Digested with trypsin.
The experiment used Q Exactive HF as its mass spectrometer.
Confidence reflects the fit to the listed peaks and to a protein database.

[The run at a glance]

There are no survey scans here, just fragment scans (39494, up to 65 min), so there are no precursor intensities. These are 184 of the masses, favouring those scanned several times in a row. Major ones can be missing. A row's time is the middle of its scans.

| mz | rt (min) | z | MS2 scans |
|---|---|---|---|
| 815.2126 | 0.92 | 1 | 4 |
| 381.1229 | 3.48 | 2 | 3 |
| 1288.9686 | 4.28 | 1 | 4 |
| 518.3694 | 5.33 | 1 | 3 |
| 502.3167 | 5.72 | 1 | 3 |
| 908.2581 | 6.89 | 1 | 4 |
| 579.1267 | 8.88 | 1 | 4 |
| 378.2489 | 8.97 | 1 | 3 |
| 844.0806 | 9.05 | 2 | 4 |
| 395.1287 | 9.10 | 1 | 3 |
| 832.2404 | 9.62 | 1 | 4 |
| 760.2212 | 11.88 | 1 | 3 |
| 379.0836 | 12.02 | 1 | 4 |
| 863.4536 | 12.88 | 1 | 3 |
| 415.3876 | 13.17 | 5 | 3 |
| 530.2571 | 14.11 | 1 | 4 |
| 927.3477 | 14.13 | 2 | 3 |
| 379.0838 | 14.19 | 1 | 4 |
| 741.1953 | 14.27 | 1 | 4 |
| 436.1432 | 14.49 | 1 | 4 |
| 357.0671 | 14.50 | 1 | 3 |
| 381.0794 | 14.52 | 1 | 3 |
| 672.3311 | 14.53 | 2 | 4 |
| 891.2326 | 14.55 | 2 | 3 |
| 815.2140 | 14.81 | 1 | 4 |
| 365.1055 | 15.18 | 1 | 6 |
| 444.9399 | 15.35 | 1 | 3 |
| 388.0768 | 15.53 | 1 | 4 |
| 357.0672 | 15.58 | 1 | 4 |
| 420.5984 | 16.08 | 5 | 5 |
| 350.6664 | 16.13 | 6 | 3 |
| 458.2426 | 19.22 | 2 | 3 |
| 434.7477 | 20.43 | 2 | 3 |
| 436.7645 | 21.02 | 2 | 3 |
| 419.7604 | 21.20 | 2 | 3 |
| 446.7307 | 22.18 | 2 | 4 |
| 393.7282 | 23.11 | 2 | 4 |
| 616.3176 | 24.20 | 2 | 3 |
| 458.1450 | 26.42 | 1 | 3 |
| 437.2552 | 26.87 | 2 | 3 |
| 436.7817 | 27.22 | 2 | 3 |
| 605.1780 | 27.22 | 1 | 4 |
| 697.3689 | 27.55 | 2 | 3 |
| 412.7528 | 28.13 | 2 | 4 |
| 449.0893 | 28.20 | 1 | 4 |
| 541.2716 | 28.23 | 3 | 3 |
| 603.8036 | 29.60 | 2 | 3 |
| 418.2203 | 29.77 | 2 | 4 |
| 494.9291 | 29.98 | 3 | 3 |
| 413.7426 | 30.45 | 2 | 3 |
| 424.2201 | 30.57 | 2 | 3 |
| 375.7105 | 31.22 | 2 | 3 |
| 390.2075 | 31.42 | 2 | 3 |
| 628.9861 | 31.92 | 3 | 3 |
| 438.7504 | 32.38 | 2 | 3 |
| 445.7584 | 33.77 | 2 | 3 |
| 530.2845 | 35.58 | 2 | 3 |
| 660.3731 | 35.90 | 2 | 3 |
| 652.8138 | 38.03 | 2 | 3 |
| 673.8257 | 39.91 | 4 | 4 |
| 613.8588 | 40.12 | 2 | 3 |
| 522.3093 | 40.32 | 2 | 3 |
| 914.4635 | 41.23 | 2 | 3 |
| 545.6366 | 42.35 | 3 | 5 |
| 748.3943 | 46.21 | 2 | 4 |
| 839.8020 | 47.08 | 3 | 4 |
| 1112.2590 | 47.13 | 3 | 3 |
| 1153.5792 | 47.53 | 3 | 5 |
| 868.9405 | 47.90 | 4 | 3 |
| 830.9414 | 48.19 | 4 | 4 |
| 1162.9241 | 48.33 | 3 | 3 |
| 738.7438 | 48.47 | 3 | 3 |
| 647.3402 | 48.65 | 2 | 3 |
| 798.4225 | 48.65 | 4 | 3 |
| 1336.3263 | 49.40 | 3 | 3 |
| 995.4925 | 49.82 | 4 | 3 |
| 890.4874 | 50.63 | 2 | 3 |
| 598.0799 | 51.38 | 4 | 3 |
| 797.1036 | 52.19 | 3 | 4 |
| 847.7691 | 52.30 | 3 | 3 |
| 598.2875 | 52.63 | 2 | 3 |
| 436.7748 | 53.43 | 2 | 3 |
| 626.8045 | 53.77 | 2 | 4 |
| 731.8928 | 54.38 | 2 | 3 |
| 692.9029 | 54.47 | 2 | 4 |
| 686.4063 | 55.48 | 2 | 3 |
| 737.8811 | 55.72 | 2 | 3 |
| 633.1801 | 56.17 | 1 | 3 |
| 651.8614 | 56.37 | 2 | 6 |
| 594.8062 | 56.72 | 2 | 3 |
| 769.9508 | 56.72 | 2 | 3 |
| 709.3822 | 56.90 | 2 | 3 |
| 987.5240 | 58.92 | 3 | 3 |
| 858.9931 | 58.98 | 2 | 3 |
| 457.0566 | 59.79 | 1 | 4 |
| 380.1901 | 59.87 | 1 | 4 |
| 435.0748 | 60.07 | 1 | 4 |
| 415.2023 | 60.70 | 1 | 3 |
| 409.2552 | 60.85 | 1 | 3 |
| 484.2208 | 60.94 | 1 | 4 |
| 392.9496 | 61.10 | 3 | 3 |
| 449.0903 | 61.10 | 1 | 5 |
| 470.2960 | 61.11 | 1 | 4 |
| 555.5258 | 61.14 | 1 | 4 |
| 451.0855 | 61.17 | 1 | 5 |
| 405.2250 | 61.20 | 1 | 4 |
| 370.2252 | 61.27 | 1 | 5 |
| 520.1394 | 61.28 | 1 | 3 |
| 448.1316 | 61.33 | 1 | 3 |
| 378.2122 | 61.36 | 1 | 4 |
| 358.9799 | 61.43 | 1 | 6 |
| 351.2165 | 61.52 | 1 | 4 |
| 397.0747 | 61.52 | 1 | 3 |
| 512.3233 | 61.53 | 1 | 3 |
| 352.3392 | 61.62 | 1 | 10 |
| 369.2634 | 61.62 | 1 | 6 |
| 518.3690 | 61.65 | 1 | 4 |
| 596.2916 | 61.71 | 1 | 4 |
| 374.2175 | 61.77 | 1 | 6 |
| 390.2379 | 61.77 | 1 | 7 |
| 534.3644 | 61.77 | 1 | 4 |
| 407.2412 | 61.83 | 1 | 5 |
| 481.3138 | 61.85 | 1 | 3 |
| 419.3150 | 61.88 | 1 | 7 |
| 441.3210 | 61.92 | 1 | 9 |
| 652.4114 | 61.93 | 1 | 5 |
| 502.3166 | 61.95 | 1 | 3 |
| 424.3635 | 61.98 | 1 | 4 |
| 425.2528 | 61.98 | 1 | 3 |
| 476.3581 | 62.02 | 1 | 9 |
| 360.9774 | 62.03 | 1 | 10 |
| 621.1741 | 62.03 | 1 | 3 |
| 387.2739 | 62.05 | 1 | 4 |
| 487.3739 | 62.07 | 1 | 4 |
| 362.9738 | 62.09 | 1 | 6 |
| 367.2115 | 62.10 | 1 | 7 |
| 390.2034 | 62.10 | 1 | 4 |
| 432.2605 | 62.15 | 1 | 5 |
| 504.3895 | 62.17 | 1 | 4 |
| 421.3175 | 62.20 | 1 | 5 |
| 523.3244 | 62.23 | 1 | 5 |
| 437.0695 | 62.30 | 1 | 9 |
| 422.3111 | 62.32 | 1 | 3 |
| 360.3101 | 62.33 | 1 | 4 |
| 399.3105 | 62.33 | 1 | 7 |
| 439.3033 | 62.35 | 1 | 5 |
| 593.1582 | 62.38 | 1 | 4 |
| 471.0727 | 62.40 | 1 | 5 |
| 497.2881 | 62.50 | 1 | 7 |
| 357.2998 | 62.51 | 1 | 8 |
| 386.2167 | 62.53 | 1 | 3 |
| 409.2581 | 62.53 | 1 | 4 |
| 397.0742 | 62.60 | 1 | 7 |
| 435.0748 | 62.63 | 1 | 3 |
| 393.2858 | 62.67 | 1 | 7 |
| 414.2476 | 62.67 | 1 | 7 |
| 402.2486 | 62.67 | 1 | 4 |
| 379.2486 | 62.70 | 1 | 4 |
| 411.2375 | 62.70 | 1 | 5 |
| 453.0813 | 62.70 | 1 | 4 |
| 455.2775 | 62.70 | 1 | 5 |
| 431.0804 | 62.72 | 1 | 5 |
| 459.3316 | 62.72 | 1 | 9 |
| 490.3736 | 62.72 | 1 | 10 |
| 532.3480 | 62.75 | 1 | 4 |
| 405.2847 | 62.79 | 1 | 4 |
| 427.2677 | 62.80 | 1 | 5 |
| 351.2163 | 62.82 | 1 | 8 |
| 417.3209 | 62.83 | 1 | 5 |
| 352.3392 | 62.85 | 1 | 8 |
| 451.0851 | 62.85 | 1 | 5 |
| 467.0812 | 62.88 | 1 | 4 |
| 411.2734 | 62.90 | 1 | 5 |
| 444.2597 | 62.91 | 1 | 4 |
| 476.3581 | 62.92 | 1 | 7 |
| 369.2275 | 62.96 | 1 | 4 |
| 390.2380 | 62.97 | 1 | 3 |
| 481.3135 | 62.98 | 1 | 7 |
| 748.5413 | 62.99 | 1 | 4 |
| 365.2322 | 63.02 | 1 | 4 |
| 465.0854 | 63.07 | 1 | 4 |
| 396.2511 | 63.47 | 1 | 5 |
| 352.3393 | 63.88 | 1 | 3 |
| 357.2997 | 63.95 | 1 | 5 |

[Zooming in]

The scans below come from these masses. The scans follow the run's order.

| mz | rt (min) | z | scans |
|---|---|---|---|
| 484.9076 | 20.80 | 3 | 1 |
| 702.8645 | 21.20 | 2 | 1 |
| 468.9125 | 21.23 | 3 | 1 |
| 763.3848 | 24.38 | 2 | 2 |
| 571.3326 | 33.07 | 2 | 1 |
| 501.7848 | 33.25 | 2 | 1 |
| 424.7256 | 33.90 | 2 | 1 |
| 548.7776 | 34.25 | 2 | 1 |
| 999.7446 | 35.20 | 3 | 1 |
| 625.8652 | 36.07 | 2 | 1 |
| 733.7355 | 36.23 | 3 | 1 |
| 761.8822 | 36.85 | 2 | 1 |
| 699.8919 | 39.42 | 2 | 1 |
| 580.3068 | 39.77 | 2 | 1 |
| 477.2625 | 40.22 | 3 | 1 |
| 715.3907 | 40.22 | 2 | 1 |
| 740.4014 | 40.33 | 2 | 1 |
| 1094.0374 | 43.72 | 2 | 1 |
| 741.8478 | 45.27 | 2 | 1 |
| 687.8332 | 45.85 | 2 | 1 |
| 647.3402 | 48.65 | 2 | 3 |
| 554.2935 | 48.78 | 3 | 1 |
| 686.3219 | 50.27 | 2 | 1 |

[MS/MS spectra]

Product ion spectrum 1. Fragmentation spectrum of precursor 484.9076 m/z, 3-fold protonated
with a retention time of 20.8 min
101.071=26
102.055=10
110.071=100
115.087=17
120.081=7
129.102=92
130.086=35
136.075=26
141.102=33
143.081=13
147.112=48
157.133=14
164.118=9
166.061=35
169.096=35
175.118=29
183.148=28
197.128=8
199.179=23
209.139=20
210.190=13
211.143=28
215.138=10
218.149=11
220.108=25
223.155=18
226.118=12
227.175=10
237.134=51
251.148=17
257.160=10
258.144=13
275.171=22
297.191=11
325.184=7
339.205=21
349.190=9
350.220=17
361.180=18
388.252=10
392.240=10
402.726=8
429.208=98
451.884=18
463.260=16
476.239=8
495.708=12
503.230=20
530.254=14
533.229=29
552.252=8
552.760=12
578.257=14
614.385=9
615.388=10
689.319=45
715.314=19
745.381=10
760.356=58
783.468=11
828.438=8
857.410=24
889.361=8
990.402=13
ID: VHLITC[+71.0371]HNDMAK (prob. 90%)
Annotation: [(147.112, "y1"), (218.149, "y2"), (349.190, "y3"), (578.257, "y5"), (715.314, "y6"), (889.361, "y7"), (990.402, "y8"), (495.708, "y8^2"), (552.252, "y9^2"), (451.884, "y11^3"), (237.134, "b2"), (350.220, "b3"), (552.760, "b9^2"), (129.102, "y1-18"), (130.086, "y1-17"), (209.139, "a2"), (110.071, "Imm-H")]

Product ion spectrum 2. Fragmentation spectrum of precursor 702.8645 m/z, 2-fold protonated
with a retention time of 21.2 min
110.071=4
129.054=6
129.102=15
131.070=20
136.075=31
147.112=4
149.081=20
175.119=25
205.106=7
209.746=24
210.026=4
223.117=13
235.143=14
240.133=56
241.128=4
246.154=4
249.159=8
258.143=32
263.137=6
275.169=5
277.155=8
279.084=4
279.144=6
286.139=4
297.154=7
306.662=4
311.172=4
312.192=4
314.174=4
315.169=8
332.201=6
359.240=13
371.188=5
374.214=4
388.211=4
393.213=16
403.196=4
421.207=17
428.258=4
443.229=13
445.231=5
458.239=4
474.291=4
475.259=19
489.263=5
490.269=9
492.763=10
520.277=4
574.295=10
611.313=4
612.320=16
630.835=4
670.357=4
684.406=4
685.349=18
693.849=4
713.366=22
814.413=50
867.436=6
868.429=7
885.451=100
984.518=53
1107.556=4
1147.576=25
ID: GSLYVATTHTQAR (prob. 99%)
Annotation: [(175.119, "y1"), (246.154, "y2"), (374.214, "y3"), (475.259, "y4"), (612.320, "y5"), (713.366, "y6"), (814.413, "y7"), (885.451, "y8"), (443.229, "y8^2"), (984.518, "y9"), (492.763, "y9^2"), (1147.576, "y10"), (574.295, "y10^2"), (630.835, "y11^2"), (258.143, "b3"), (421.207, "b4"), (520.277, "b5"), (458.239, "y4-17"), (867.436, "y8-18"), (868.429, "y8-17"), (240.133, "b3-18"), (403.196, "b4-18"), (393.213, "a4"), (235.143, "YV-28 internal"), (249.159, "LY-28 internal"), (263.137, "YV internal"), (277.155, "LY internal"), (110.071, "Imm-H"), (136.075, "Imm-Y")]

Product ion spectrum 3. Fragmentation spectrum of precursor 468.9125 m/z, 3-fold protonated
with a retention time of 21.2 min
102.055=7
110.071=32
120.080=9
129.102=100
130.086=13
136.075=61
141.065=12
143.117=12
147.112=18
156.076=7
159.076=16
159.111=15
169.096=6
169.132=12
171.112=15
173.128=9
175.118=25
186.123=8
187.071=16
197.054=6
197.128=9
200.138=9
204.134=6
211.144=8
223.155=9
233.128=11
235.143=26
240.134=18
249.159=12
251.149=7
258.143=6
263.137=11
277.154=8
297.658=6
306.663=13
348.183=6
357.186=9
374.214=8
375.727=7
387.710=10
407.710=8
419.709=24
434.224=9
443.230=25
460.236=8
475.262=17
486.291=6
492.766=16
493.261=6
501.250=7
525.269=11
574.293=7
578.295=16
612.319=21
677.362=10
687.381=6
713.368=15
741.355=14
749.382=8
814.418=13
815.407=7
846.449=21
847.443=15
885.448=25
The same neutral mass as scan 2, in a different charge state and at about the same time. The peaks in common include that scan's y4, y5, y6, y7, y8, y8^2, y9^2 and y10^2.
ID: GSLYVATTHTQAR (prob. 99%)
Annotation: [(175.118, "y1"), (374.214, "y3"), (475.262, "y4"), (612.319, "y5"), (306.663, "y5^2"), (713.368, "y6"), (357.186, "y6^2"), (814.418, "y7"), (407.710, "y7^2"), (885.448, "y8"), (443.230, "y8^2"), (492.766, "y9^2"), (574.293, "y10^2"), (258.143, "b3"), (297.658, "y5-18^2"), (348.183, "y6-18^2"), (434.224, "y8-18^2"), (240.134, "b3-18"), (110.071, "Imm-H"), (136.075, "Imm-Y")]

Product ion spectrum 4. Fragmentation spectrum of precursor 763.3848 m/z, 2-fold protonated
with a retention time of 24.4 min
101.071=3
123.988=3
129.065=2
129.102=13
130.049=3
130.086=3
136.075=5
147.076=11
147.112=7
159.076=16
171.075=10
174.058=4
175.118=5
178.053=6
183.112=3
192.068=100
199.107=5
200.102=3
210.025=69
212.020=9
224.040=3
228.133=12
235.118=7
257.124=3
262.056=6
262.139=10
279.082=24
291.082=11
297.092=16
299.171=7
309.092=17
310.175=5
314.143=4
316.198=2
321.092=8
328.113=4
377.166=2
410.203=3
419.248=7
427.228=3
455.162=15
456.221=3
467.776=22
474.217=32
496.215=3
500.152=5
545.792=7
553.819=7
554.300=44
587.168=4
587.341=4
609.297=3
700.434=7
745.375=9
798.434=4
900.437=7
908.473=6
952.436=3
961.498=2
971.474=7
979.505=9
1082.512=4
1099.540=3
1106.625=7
ID: LNAQQAGQQLPDDK (prob. 99%)
Annotation: [(147.112, "y1"), (262.139, "y2"), (377.166, "y3"), (474.217, "y4"), (900.437, "y8"), (971.474, "y9"), (1099.540, "y10"), (228.133, "b2"), (299.171, "b3"), (427.228, "b4"), (129.102, "y1-18"), (130.086, "y1-17"), (1082.512, "y10-17"), (410.203, "b4-17"), (609.297, "b6-17"), (101.071, "Imm-Q")]

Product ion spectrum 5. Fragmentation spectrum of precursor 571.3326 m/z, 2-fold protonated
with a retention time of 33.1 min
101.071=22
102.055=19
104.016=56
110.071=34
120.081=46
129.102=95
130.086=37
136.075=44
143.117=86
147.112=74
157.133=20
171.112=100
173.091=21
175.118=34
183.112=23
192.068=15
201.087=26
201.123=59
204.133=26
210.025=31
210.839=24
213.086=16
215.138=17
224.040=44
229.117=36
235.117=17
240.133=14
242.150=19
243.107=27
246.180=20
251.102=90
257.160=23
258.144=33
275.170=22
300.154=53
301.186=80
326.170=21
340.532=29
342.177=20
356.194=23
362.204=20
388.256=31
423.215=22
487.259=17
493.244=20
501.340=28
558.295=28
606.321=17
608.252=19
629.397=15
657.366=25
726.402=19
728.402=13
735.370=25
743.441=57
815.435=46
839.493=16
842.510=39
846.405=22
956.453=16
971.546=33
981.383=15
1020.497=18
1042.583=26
ID: VAEVNQLLQK (prob. 99%)
Annotation: [(147.112, "y1"), (275.170, "y2"), (388.256, "y3"), (501.340, "y4"), (629.397, "y5"), (743.441, "y6"), (842.510, "y7"), (971.546, "y8"), (1042.583, "y9"), (171.112, "b2"), (300.154, "b3"), (129.102, "y1-18"), (130.086, "y1-17"), (257.160, "y2-18"), (258.144, "y2-17"), (726.402, "y6-17"), (143.117, "a2"), (342.177, "VNQ internal"), (356.194, "NQL internal"), (101.071, "Imm-Q"), (102.055, "Imm-E")]

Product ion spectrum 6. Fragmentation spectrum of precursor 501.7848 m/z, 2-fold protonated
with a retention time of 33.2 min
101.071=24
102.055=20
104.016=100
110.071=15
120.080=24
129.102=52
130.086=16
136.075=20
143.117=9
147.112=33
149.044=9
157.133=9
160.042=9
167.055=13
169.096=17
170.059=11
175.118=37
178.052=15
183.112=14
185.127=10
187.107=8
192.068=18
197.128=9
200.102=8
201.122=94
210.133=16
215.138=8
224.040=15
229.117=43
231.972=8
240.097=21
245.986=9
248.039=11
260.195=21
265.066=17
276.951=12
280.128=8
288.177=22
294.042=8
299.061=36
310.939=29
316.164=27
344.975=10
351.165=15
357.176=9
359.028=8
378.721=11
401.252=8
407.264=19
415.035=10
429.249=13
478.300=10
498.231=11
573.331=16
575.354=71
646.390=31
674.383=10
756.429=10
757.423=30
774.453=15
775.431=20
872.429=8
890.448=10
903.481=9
ID: VEQAPAFLK (prob. 99%)
Annotation: [(147.112, "y1"), (260.195, "y2"), (407.264, "y3"), (478.300, "y4"), (575.354, "y5"), (288.177, "y5^2"), (646.390, "y6"), (774.453, "y7"), (903.481, "y8"), (229.117, "b2"), (357.176, "b3"), (129.102, "y1-18"), (130.086, "y1-17"), (757.423, "y7-17"), (201.122, "a2"), (316.164, "PAF internal"), (429.249, "PAFL internal"), (101.071, "Imm-Q"), (102.055, "Imm-E"), (120.080, "Imm-F")]
Looks chimeric with: LDTTGLIDR (2+, m/z 502.27): y1 175.118, y5 573.331, y6 674.383, y7 775.431, y8 890.448

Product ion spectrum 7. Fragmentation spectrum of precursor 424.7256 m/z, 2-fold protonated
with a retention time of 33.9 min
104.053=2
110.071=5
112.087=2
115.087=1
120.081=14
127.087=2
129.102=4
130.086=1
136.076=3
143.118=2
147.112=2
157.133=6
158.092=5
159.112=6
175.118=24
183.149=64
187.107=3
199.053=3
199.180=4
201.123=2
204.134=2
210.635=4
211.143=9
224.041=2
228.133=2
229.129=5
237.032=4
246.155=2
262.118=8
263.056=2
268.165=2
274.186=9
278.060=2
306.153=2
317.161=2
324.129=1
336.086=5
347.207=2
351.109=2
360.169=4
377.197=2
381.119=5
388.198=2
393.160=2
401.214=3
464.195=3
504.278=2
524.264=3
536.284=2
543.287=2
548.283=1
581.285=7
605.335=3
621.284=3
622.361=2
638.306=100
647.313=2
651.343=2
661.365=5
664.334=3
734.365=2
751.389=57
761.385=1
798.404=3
ID: PLGGFMAR (prob. 99%)
Annotation: [(175.118, "y1"), (246.155, "y2"), (377.197, "y3"), (524.264, "y4"), (581.285, "y5"), (638.306, "y6"), (751.389, "y7"), (211.143, "b2"), (268.165, "b3"), (158.092, "y1-17"), (229.129, "y2-17"), (360.169, "y3-17"), (621.284, "y6-17"), (734.365, "y7-17"), (183.149, "a2"), (228.133, "LGG internal"), (262.118, "GGF internal"), (393.160, "GGFM internal"), (104.053, "Imm-M"), (112.087, "Imm-R-17"), (120.081, "Imm-F")]

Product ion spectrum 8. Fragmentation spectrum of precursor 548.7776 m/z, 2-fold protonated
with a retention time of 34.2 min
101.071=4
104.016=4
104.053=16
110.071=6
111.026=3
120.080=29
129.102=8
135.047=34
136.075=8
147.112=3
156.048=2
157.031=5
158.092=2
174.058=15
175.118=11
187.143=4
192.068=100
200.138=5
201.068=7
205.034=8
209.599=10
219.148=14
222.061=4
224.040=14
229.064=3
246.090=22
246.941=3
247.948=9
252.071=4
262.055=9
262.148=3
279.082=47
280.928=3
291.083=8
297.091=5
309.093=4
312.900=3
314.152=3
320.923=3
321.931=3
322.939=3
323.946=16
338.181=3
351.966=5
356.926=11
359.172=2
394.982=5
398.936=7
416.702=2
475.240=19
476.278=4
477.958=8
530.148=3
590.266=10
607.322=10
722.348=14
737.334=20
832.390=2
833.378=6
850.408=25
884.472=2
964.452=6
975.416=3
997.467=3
ID: VFQDMTLSR (prob. 99%)
Annotation: [(175.118, "y1"), (262.148, "y2"), (476.278, "y4"), (607.322, "y5"), (722.348, "y6"), (850.408, "y7"), (997.467, "y8"), (158.092, "y1-17"), (832.390, "y7-18"), (833.378, "y7-17"), (416.702, "y7-18^2"), (219.148, "a2"), (101.071, "Imm-Q"), (104.053, "Imm-M"), (120.080, "Imm-F")]
Looks chimeric with: MNIFDHYR (2+, m/z 548.26): b2 246.090, y2 338.181, b3 359.172, y3 475.240, y4 590.266, y5 737.334

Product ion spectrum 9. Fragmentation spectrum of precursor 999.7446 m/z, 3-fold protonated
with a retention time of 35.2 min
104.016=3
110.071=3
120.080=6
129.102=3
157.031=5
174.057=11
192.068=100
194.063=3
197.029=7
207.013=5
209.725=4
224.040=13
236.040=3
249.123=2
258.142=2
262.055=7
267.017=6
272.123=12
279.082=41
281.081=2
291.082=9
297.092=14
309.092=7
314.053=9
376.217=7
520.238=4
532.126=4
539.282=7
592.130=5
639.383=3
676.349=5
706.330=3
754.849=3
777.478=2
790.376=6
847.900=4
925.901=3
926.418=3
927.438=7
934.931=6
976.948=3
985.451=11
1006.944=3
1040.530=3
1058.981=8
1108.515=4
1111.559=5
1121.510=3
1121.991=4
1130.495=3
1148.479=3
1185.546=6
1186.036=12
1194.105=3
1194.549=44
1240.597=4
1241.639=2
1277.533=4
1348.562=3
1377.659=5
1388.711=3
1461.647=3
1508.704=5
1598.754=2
ID: no peptide assigned

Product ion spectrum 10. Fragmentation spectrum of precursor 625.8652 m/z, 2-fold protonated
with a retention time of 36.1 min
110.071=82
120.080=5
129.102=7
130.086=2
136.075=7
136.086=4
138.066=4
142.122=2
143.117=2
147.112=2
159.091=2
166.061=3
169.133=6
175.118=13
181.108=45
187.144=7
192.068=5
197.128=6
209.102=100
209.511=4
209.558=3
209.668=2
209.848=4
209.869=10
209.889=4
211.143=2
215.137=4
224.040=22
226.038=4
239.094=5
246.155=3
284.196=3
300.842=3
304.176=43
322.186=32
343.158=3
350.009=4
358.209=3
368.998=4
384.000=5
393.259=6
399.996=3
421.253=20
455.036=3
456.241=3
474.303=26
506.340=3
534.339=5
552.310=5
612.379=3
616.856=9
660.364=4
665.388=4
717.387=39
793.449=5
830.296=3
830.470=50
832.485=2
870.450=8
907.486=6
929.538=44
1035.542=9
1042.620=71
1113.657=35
ID: HALVIGADVLSR (prob. 99%)
Annotation: [(175.118, "y1"), (474.303, "y4"), (660.364, "y6"), (717.387, "y7"), (830.470, "y8"), (929.538, "y9"), (1042.620, "y10"), (1113.657, "y11"), (209.102, "b2"), (322.186, "b3"), (421.253, "b4"), (534.339, "b5"), (358.209, "y3-17"), (304.176, "b3-18"), (181.108, "a2"), (393.259, "a4"), (506.340, "a5"), (616.856, "precursor-18^2"), (284.196, "ALV internal"), (343.158, "GADV internal"), (110.071, "Imm-H")]

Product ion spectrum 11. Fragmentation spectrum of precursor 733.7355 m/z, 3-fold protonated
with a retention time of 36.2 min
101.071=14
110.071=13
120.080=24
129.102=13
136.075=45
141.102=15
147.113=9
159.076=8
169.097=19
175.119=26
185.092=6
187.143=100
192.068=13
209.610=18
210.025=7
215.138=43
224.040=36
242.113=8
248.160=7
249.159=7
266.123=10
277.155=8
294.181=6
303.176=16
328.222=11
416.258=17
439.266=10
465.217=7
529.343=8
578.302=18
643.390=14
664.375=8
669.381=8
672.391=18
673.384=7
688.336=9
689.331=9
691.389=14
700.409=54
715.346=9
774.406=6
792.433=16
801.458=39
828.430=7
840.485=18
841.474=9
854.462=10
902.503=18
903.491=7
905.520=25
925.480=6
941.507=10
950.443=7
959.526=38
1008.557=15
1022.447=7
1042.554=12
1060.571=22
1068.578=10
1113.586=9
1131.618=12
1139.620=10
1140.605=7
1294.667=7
ID: TILAQHQLYATGTTGNLIQR (prob. 50%); else TLLAQHQLYATGTTGNLIQR (prob. 50%)
I/L variants: identical fragment masses.
Annotation, taking the likeliest candidate: [(175.119, "y1"), (303.176, "y2"), (416.258, "y3"), (529.343, "y4"), (643.390, "y5"), (700.409, "y6"), (801.458, "y7"), (902.503, "y8"), (959.526, "y9"), (1060.571, "y10"), (1131.618, "y11"), (1294.667, "y12"), (215.138, "b2"), (328.222, "b3"), (664.375, "b6"), (792.433, "b7"), (905.520, "b8"), (1068.578, "b9"), (1139.620, "b10"), (941.507, "y9-18"), (1042.554, "y10-18"), (1113.586, "y11-18"), (828.430, "y15-17^2"), (187.143, "a2"), (159.076, "TG internal"), (249.159, "LY-28 internal"), (266.123, "QH internal"), (277.155, "LY internal"), (465.217, "AQHQ internal"), (101.071, "Imm-Q"), (110.071, "Imm-H"), (136.075, "Imm-Y")]

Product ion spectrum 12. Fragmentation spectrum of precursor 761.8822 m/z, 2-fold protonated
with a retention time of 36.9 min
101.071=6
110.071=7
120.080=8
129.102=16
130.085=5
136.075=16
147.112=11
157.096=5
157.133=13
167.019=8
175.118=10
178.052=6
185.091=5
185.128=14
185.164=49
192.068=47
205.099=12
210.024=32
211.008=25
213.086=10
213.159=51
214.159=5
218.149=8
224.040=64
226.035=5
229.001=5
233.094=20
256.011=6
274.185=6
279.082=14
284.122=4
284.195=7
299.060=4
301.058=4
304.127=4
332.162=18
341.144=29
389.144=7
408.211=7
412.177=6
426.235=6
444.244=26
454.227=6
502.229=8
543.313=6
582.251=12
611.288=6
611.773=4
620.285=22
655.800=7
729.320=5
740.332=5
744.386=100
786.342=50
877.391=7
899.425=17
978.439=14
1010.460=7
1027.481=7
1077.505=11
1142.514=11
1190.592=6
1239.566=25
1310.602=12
ID: VIAPDQIGFC[+71.0371]SSSK (prob. 90%)
Annotation: [(147.112, "y1"), (408.211, "y4"), (582.251, "y5"), (729.320, "y6"), (786.342, "y7"), (899.425, "y8"), (1027.481, "y9"), (1142.514, "y10"), (1239.566, "y11"), (620.285, "y11^2"), (1310.602, "y12"), (655.800, "y12^2"), (213.159, "b2"), (284.195, "b3"), (129.102, "y1-18"), (130.085, "y1-17"), (1010.460, "y9-17"), (611.773, "y11-17^2"), (185.164, "a2"), (284.122, "APD internal"), (341.144, "PDQ internal"), (454.227, "PDQI internal"), (101.071, "Imm-Q"), (120.080, "Imm-F")]

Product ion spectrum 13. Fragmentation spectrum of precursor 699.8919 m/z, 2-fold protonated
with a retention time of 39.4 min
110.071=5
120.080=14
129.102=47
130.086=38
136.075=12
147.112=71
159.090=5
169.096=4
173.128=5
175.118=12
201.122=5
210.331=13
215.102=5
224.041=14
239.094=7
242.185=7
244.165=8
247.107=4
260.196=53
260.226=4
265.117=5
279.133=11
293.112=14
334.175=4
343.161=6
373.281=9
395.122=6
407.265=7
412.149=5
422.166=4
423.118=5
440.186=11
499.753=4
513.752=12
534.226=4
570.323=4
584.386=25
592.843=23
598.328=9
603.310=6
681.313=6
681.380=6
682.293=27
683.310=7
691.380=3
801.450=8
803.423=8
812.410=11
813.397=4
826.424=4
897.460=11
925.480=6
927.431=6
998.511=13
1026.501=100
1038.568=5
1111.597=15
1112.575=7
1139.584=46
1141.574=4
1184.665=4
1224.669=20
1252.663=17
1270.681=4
ID: VDLNRPMAEILK (prob. 99%)
Annotation: [(147.112, "y1"), (260.196, "y2"), (373.281, "y3"), (801.450, "y7"), (592.843, "y10^2"), (215.102, "b2"), (598.328, "b5"), (826.424, "b7"), (897.460, "b8"), (1026.501, "b9"), (513.752, "b9^2"), (1139.584, "b10"), (1252.663, "b11"), (129.102, "y1-18"), (130.086, "y1-17"), (242.185, "y2-18"), (998.511, "a9"), (1224.669, "a11"), (691.380, "precursor-17^2"), (343.161, "DLN internal")]

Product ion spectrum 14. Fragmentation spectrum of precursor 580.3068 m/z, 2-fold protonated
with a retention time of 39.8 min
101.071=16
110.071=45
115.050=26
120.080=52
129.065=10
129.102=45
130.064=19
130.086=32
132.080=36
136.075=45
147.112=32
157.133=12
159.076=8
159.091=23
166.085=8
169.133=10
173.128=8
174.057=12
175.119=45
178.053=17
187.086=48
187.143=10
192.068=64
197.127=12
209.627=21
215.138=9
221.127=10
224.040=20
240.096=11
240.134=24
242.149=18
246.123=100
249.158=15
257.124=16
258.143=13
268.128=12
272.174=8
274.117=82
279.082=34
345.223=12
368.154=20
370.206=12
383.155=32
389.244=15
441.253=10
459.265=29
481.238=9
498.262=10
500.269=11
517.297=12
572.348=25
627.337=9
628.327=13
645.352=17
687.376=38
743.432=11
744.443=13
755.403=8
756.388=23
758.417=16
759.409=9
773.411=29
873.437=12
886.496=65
ID: SWLQQQLEK (prob. 99%)
Annotation: [(147.112, "y1"), (517.297, "y4"), (645.352, "y5"), (773.411, "y6"), (886.496, "y7"), (274.117, "b2"), (129.102, "y1-18"), (130.086, "y1-17"), (258.143, "y2-18"), (500.269, "y4-17"), (628.327, "y5-17"), (755.403, "y6-18"), (756.388, "y6-17"), (246.123, "a2"), (370.206, "LQQ internal"), (498.262, "LQQQ internal"), (101.071, "Imm-Q"), (159.091, "Imm-W")]

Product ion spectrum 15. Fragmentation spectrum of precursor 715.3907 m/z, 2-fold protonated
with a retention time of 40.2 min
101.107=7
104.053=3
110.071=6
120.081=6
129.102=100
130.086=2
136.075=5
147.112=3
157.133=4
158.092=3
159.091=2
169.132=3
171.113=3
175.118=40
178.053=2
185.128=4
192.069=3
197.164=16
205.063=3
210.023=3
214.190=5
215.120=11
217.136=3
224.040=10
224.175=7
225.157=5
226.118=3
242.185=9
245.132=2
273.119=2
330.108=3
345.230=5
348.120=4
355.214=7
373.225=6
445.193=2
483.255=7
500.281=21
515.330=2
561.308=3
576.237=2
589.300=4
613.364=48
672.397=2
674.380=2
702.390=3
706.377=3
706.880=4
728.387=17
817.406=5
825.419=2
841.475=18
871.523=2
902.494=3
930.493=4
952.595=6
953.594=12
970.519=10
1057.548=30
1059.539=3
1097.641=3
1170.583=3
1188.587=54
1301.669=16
ID: KIMSEIDLPLDR (prob. 65%); else KIMSEIDIPLDR (prob. 30%)
I/L variants: identical fragment masses.
Annotation, taking the likeliest candidate: [(175.118, "y1"), (500.281, "y4"), (613.364, "y5"), (728.387, "y6"), (841.475, "y7"), (970.519, "y8"), (1057.548, "y9"), (1188.587, "y10"), (1301.669, "y11"), (242.185, "b2"), (373.225, "b3"), (589.300, "b5"), (817.406, "b7"), (930.493, "b8"), (158.092, "y1-17"), (273.119, "y2-17"), (483.255, "y4-17"), (1170.583, "y10-18"), (224.175, "b2-18"), (225.157, "b2-17"), (355.214, "b3-18"), (101.107, "a1"), (214.190, "a2"), (345.230, "a3"), (561.308, "a5"), (902.494, "a8"), (706.377, "precursor-18^2"), (706.880, "precursor-17^2"), (217.136, "IM-28 internal"), (245.132, "IM internal"), (330.108, "MSE-18 internal"), (348.120, "MSE internal"), (445.193, "SEID internal"), (104.053, "Imm-M")]

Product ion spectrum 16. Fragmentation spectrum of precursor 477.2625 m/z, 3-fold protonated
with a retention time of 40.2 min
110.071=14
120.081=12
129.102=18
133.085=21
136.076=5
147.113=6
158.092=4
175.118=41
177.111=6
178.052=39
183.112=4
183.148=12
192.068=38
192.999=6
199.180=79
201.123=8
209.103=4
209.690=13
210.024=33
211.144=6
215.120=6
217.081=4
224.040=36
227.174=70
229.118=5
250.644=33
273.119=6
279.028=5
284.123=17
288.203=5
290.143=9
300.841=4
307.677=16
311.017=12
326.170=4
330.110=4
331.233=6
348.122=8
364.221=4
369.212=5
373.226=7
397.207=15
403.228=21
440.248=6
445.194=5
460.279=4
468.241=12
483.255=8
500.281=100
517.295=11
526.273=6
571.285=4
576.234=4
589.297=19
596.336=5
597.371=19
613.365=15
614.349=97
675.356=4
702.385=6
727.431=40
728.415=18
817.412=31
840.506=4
ID: KIMSEIDLPLDR (prob. 65%); else KIMSEIDIPLDR (prob. 30%)
I/L variants: identical fragment masses.
Annotation, taking the likeliest candidate: [(175.118, "y1"), (290.143, "y2"), (403.228, "y3"), (500.281, "y4"), (250.644, "y4^2"), (613.365, "y5"), (373.226, "b3"), (589.297, "b5"), (702.385, "b6"), (817.412, "b7"), (158.092, "y1-17"), (273.119, "y2-17"), (483.255, "y4-17"), (596.336, "y5-17"), (571.285, "b5-18"), (326.170, "DLP internal"), (330.110, "MSE-18 internal"), (348.122, "MSE internal"), (445.194, "SEID internal")]

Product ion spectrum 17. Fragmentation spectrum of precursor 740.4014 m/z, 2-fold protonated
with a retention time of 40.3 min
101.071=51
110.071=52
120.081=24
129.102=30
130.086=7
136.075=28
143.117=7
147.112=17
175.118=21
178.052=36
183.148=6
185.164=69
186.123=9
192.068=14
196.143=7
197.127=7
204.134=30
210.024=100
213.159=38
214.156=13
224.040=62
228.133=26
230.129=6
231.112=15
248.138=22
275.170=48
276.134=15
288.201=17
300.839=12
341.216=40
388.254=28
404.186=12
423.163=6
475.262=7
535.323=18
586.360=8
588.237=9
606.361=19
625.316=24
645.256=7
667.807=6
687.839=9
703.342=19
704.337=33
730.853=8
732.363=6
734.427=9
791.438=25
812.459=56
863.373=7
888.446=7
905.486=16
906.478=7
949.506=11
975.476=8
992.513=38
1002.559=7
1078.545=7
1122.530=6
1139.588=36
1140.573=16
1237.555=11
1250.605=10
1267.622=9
ID: IVQFSNGGAAFIAGK (prob. 99%)
Annotation: [(147.112, "y1"), (204.134, "y2"), (275.170, "y3"), (388.254, "y4"), (535.323, "y5"), (606.361, "y6"), (791.438, "y9"), (905.486, "y10"), (992.513, "y11"), (1139.588, "y12"), (213.159, "b2"), (341.216, "b3"), (129.102, "y1-18"), (130.086, "y1-17"), (186.123, "y2-18"), (888.446, "y10-17"), (975.476, "y11-17"), (1250.605, "y13-17"), (625.316, "y13-18^2"), (185.164, "a2"), (101.071, "Imm-Q"), (120.081, "Imm-F")]

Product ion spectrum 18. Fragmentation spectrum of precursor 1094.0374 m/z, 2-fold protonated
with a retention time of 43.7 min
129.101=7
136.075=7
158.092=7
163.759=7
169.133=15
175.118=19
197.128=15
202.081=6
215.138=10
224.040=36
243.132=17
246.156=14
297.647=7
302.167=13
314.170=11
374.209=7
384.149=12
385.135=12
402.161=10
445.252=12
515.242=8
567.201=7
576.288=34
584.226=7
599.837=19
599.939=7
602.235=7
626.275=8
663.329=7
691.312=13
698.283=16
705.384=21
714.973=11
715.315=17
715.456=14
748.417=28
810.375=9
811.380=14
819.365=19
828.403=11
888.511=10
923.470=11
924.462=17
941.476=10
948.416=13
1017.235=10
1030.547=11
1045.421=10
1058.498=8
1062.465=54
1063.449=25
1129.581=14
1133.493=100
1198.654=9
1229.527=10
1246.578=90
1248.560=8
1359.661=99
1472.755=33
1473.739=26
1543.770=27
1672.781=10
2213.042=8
ID: LEANSEAILLANEQDMAQAR (prob. 99%)
Annotation: [(175.118, "y1"), (246.156, "y2"), (374.209, "y3"), (445.252, "y4"), (576.288, "y5"), (691.312, "y6"), (819.365, "y7"), (948.416, "y8"), (1062.465, "y9"), (1133.493, "y10"), (1246.578, "y11"), (1359.661, "y12"), (1472.755, "y13"), (1543.770, "y14"), (243.132, "b2"), (314.170, "b3"), (515.242, "b5"), (715.315, "b7"), (828.403, "b8"), (941.476, "b9"), (158.092, "y1-17"), (1045.421, "y9-17"), (1229.527, "y11-17"), (626.275, "b6-18"), (698.283, "b7-17"), (811.380, "b8-17"), (923.470, "b9-18"), (924.462, "b9-17"), (215.138, "a2"), (202.081, "NS internal"), (402.161, "EANS internal")]

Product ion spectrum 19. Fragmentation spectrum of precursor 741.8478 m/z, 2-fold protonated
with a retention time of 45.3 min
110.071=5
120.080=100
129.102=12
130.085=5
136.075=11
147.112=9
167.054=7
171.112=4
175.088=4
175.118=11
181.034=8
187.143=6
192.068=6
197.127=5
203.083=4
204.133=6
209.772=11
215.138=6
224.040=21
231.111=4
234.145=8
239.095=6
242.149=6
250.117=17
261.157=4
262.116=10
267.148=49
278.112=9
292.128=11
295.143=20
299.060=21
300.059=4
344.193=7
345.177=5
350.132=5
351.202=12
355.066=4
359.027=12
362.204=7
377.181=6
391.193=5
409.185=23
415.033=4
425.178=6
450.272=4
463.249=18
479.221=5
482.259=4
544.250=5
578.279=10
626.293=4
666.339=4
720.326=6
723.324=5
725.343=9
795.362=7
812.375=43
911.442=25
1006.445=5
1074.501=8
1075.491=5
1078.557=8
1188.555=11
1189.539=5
ID: FFNYVSFDTQSK (prob. 99%)
Annotation: [(147.112, "y1"), (234.145, "y2"), (362.204, "y3"), (463.249, "y4"), (578.279, "y5"), (725.343, "y6"), (812.375, "y7"), (911.442, "y8"), (1074.501, "y9"), (1188.555, "y10"), (295.143, "b2"), (409.185, "b3"), (129.102, "y1-18"), (130.085, "y1-17"), (344.193, "y3-18"), (345.177, "y3-17"), (267.148, "a2"), (250.117, "NY-28 internal"), (262.116, "FN internal"), (278.112, "NY internal"), (350.132, "SFD internal"), (377.181, "NYV internal"), (425.178, "FNY internal"), (120.080, "Imm-F"), (136.075, "Imm-Y")]

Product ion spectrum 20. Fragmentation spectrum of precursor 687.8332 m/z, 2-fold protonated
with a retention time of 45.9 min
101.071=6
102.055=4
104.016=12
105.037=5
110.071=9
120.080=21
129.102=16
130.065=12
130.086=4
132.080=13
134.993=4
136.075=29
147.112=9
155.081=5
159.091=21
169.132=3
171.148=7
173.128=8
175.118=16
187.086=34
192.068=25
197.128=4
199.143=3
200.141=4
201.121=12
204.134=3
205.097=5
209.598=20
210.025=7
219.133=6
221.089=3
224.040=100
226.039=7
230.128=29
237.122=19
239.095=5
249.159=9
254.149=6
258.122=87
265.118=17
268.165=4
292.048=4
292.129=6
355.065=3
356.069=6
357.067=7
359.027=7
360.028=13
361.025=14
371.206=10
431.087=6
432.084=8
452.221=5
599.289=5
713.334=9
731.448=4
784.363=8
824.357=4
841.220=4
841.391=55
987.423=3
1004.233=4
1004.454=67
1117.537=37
ID: AWLYGANFNYR (prob. 99%)
Annotation: [(175.118, "y1"), (452.221, "y3"), (599.289, "y4"), (713.334, "y5"), (784.363, "y6"), (841.391, "y7"), (1004.454, "y8"), (1117.537, "y9"), (258.122, "b2"), (371.206, "b3"), (824.357, "y7-17"), (987.423, "y8-17"), (230.128, "a2"), (221.089, "YG internal"), (292.129, "YGA internal"), (120.080, "Imm-F"), (136.075, "Imm-Y"), (159.091, "Imm-W")]

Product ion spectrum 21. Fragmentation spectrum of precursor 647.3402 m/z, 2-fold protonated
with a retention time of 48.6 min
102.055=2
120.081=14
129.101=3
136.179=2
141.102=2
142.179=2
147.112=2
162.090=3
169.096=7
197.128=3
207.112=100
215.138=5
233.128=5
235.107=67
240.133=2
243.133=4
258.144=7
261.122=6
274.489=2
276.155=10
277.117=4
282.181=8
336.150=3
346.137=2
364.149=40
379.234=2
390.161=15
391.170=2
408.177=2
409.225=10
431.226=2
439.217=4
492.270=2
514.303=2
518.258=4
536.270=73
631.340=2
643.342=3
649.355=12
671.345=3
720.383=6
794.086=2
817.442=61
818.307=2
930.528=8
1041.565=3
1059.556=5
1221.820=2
ID: SFELPALPYEK (prob. 99%)
Annotation: [(147.112, "y1"), (276.155, "y2"), (439.217, "y3"), (536.270, "y4"), (649.355, "y5"), (720.383, "y6"), (817.442, "y7"), (409.225, "y7^2"), (930.528, "y8"), (235.107, "b2"), (364.149, "b3"), (129.101, "y1-18"), (258.144, "y2-18"), (518.258, "y4-18"), (631.340, "y5-18"), (1041.565, "y9-18"), (346.137, "b3-18"), (207.112, "a2"), (336.150, "a3"), (141.102, "PA-28 internal"), (169.096, "PA internal"), (215.138, "EL-28 internal"), (233.128, "PY-28 internal"), (243.133, "EL internal"), (261.122, "PY internal"), (277.117, "FE internal"), (282.181, "LPA internal"), (379.234, "PALP internal"), (390.161, "PYE internal"), (102.055, "Imm-E"), (120.081, "Imm-F")]

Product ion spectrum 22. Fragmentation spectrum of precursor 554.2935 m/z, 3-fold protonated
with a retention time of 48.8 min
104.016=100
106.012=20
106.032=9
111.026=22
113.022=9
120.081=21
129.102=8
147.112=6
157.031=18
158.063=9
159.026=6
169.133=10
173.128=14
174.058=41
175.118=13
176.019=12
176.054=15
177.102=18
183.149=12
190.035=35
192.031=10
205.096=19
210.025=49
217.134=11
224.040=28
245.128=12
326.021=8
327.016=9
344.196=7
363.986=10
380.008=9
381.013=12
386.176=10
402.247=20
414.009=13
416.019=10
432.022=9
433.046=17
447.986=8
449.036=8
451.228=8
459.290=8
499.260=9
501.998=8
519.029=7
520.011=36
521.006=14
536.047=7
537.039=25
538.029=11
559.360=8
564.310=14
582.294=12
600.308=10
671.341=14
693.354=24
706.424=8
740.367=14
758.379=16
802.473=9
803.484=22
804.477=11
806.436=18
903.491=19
ID: RNDLTASPLELFER (prob. 99%)
Annotation: [(175.118, "y1"), (451.228, "y3"), (564.310, "y4"), (693.354, "y5"), (806.436, "y6"), (903.491, "y7"), (386.176, "b3"), (499.260, "b4"), (600.308, "b5"), (671.341, "b6"), (758.379, "b7"), (582.294, "b5-18"), (740.367, "b7-18"), (120.081, "Imm-F")]

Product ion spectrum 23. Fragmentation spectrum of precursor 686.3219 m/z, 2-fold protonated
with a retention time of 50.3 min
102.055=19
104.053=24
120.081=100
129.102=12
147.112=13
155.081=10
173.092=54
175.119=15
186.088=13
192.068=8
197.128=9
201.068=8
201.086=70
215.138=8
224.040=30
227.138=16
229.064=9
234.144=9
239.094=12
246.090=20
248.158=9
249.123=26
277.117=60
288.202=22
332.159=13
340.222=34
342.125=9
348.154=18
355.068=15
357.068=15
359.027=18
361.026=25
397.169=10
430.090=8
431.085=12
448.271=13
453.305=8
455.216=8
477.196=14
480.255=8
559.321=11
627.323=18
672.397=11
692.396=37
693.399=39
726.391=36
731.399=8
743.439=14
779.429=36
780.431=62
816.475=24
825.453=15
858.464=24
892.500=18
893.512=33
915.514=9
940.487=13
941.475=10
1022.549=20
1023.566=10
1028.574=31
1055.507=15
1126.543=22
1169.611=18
ID: MNADDVVFSFAR (prob. 99%)
Annotation: [(175.119, "y1"), (480.255, "y4"), (627.323, "y5"), (726.391, "y6"), (825.453, "y7"), (940.487, "y8"), (1055.507, "y9"), (1126.543, "y10"), (246.090, "b2"), (229.064, "b2-17"), (104.053, "Imm-M"), (120.081, "Imm-F")]
Looks chimeric with: AEFEISPFSLTK (2+, m/z 684.86): y1 147.112, b2 201.086, y2 248.158, b3 348.154, b4 477.196, y6 692.396, y7 779.429

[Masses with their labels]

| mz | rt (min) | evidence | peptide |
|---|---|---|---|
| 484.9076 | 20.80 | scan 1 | VHLITC[+71.0371]HNDMAK |
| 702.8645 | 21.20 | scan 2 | GSLYVATTHTQAR |
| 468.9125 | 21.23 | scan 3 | GSLYVATTHTQAR |
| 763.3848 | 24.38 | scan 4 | LNAQQAGQQLPDDK |
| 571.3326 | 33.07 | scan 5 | VAEVNQLLQK |
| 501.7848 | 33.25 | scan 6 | VEQAPAFLK |
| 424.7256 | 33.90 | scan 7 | PLGGFMAR |
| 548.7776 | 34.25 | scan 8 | VFQDMTLSR |
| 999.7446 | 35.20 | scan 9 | unlabelled |
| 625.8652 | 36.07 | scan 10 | HALVIGADVLSR |
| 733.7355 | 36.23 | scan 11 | TILAQHQLYATGTTGNLIQR (I or L uncertain) |
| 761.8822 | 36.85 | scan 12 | VIAPDQIGFC[+71.0371]SSSK |
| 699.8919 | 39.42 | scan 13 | VDLNRPMAEILK |
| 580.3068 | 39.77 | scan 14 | SWLQQQLEK |
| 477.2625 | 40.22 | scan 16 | KIMSEIDLPLDR (I or L uncertain) |
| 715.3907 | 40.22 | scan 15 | KIMSEIDLPLDR (I or L uncertain) |
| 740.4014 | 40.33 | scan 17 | IVQFSNGGAAFIAGK |
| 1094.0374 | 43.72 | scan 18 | LEANSEAILLANEQDMAQAR |
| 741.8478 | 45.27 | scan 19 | FFNYVSFDTQSK |
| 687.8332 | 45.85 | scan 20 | AWLYGANFNYR |
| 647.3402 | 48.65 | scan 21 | SFELPALPYEK |
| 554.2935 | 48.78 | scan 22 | RNDLTASPLELFER |
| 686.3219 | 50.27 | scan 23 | MNADDVVFSFAR |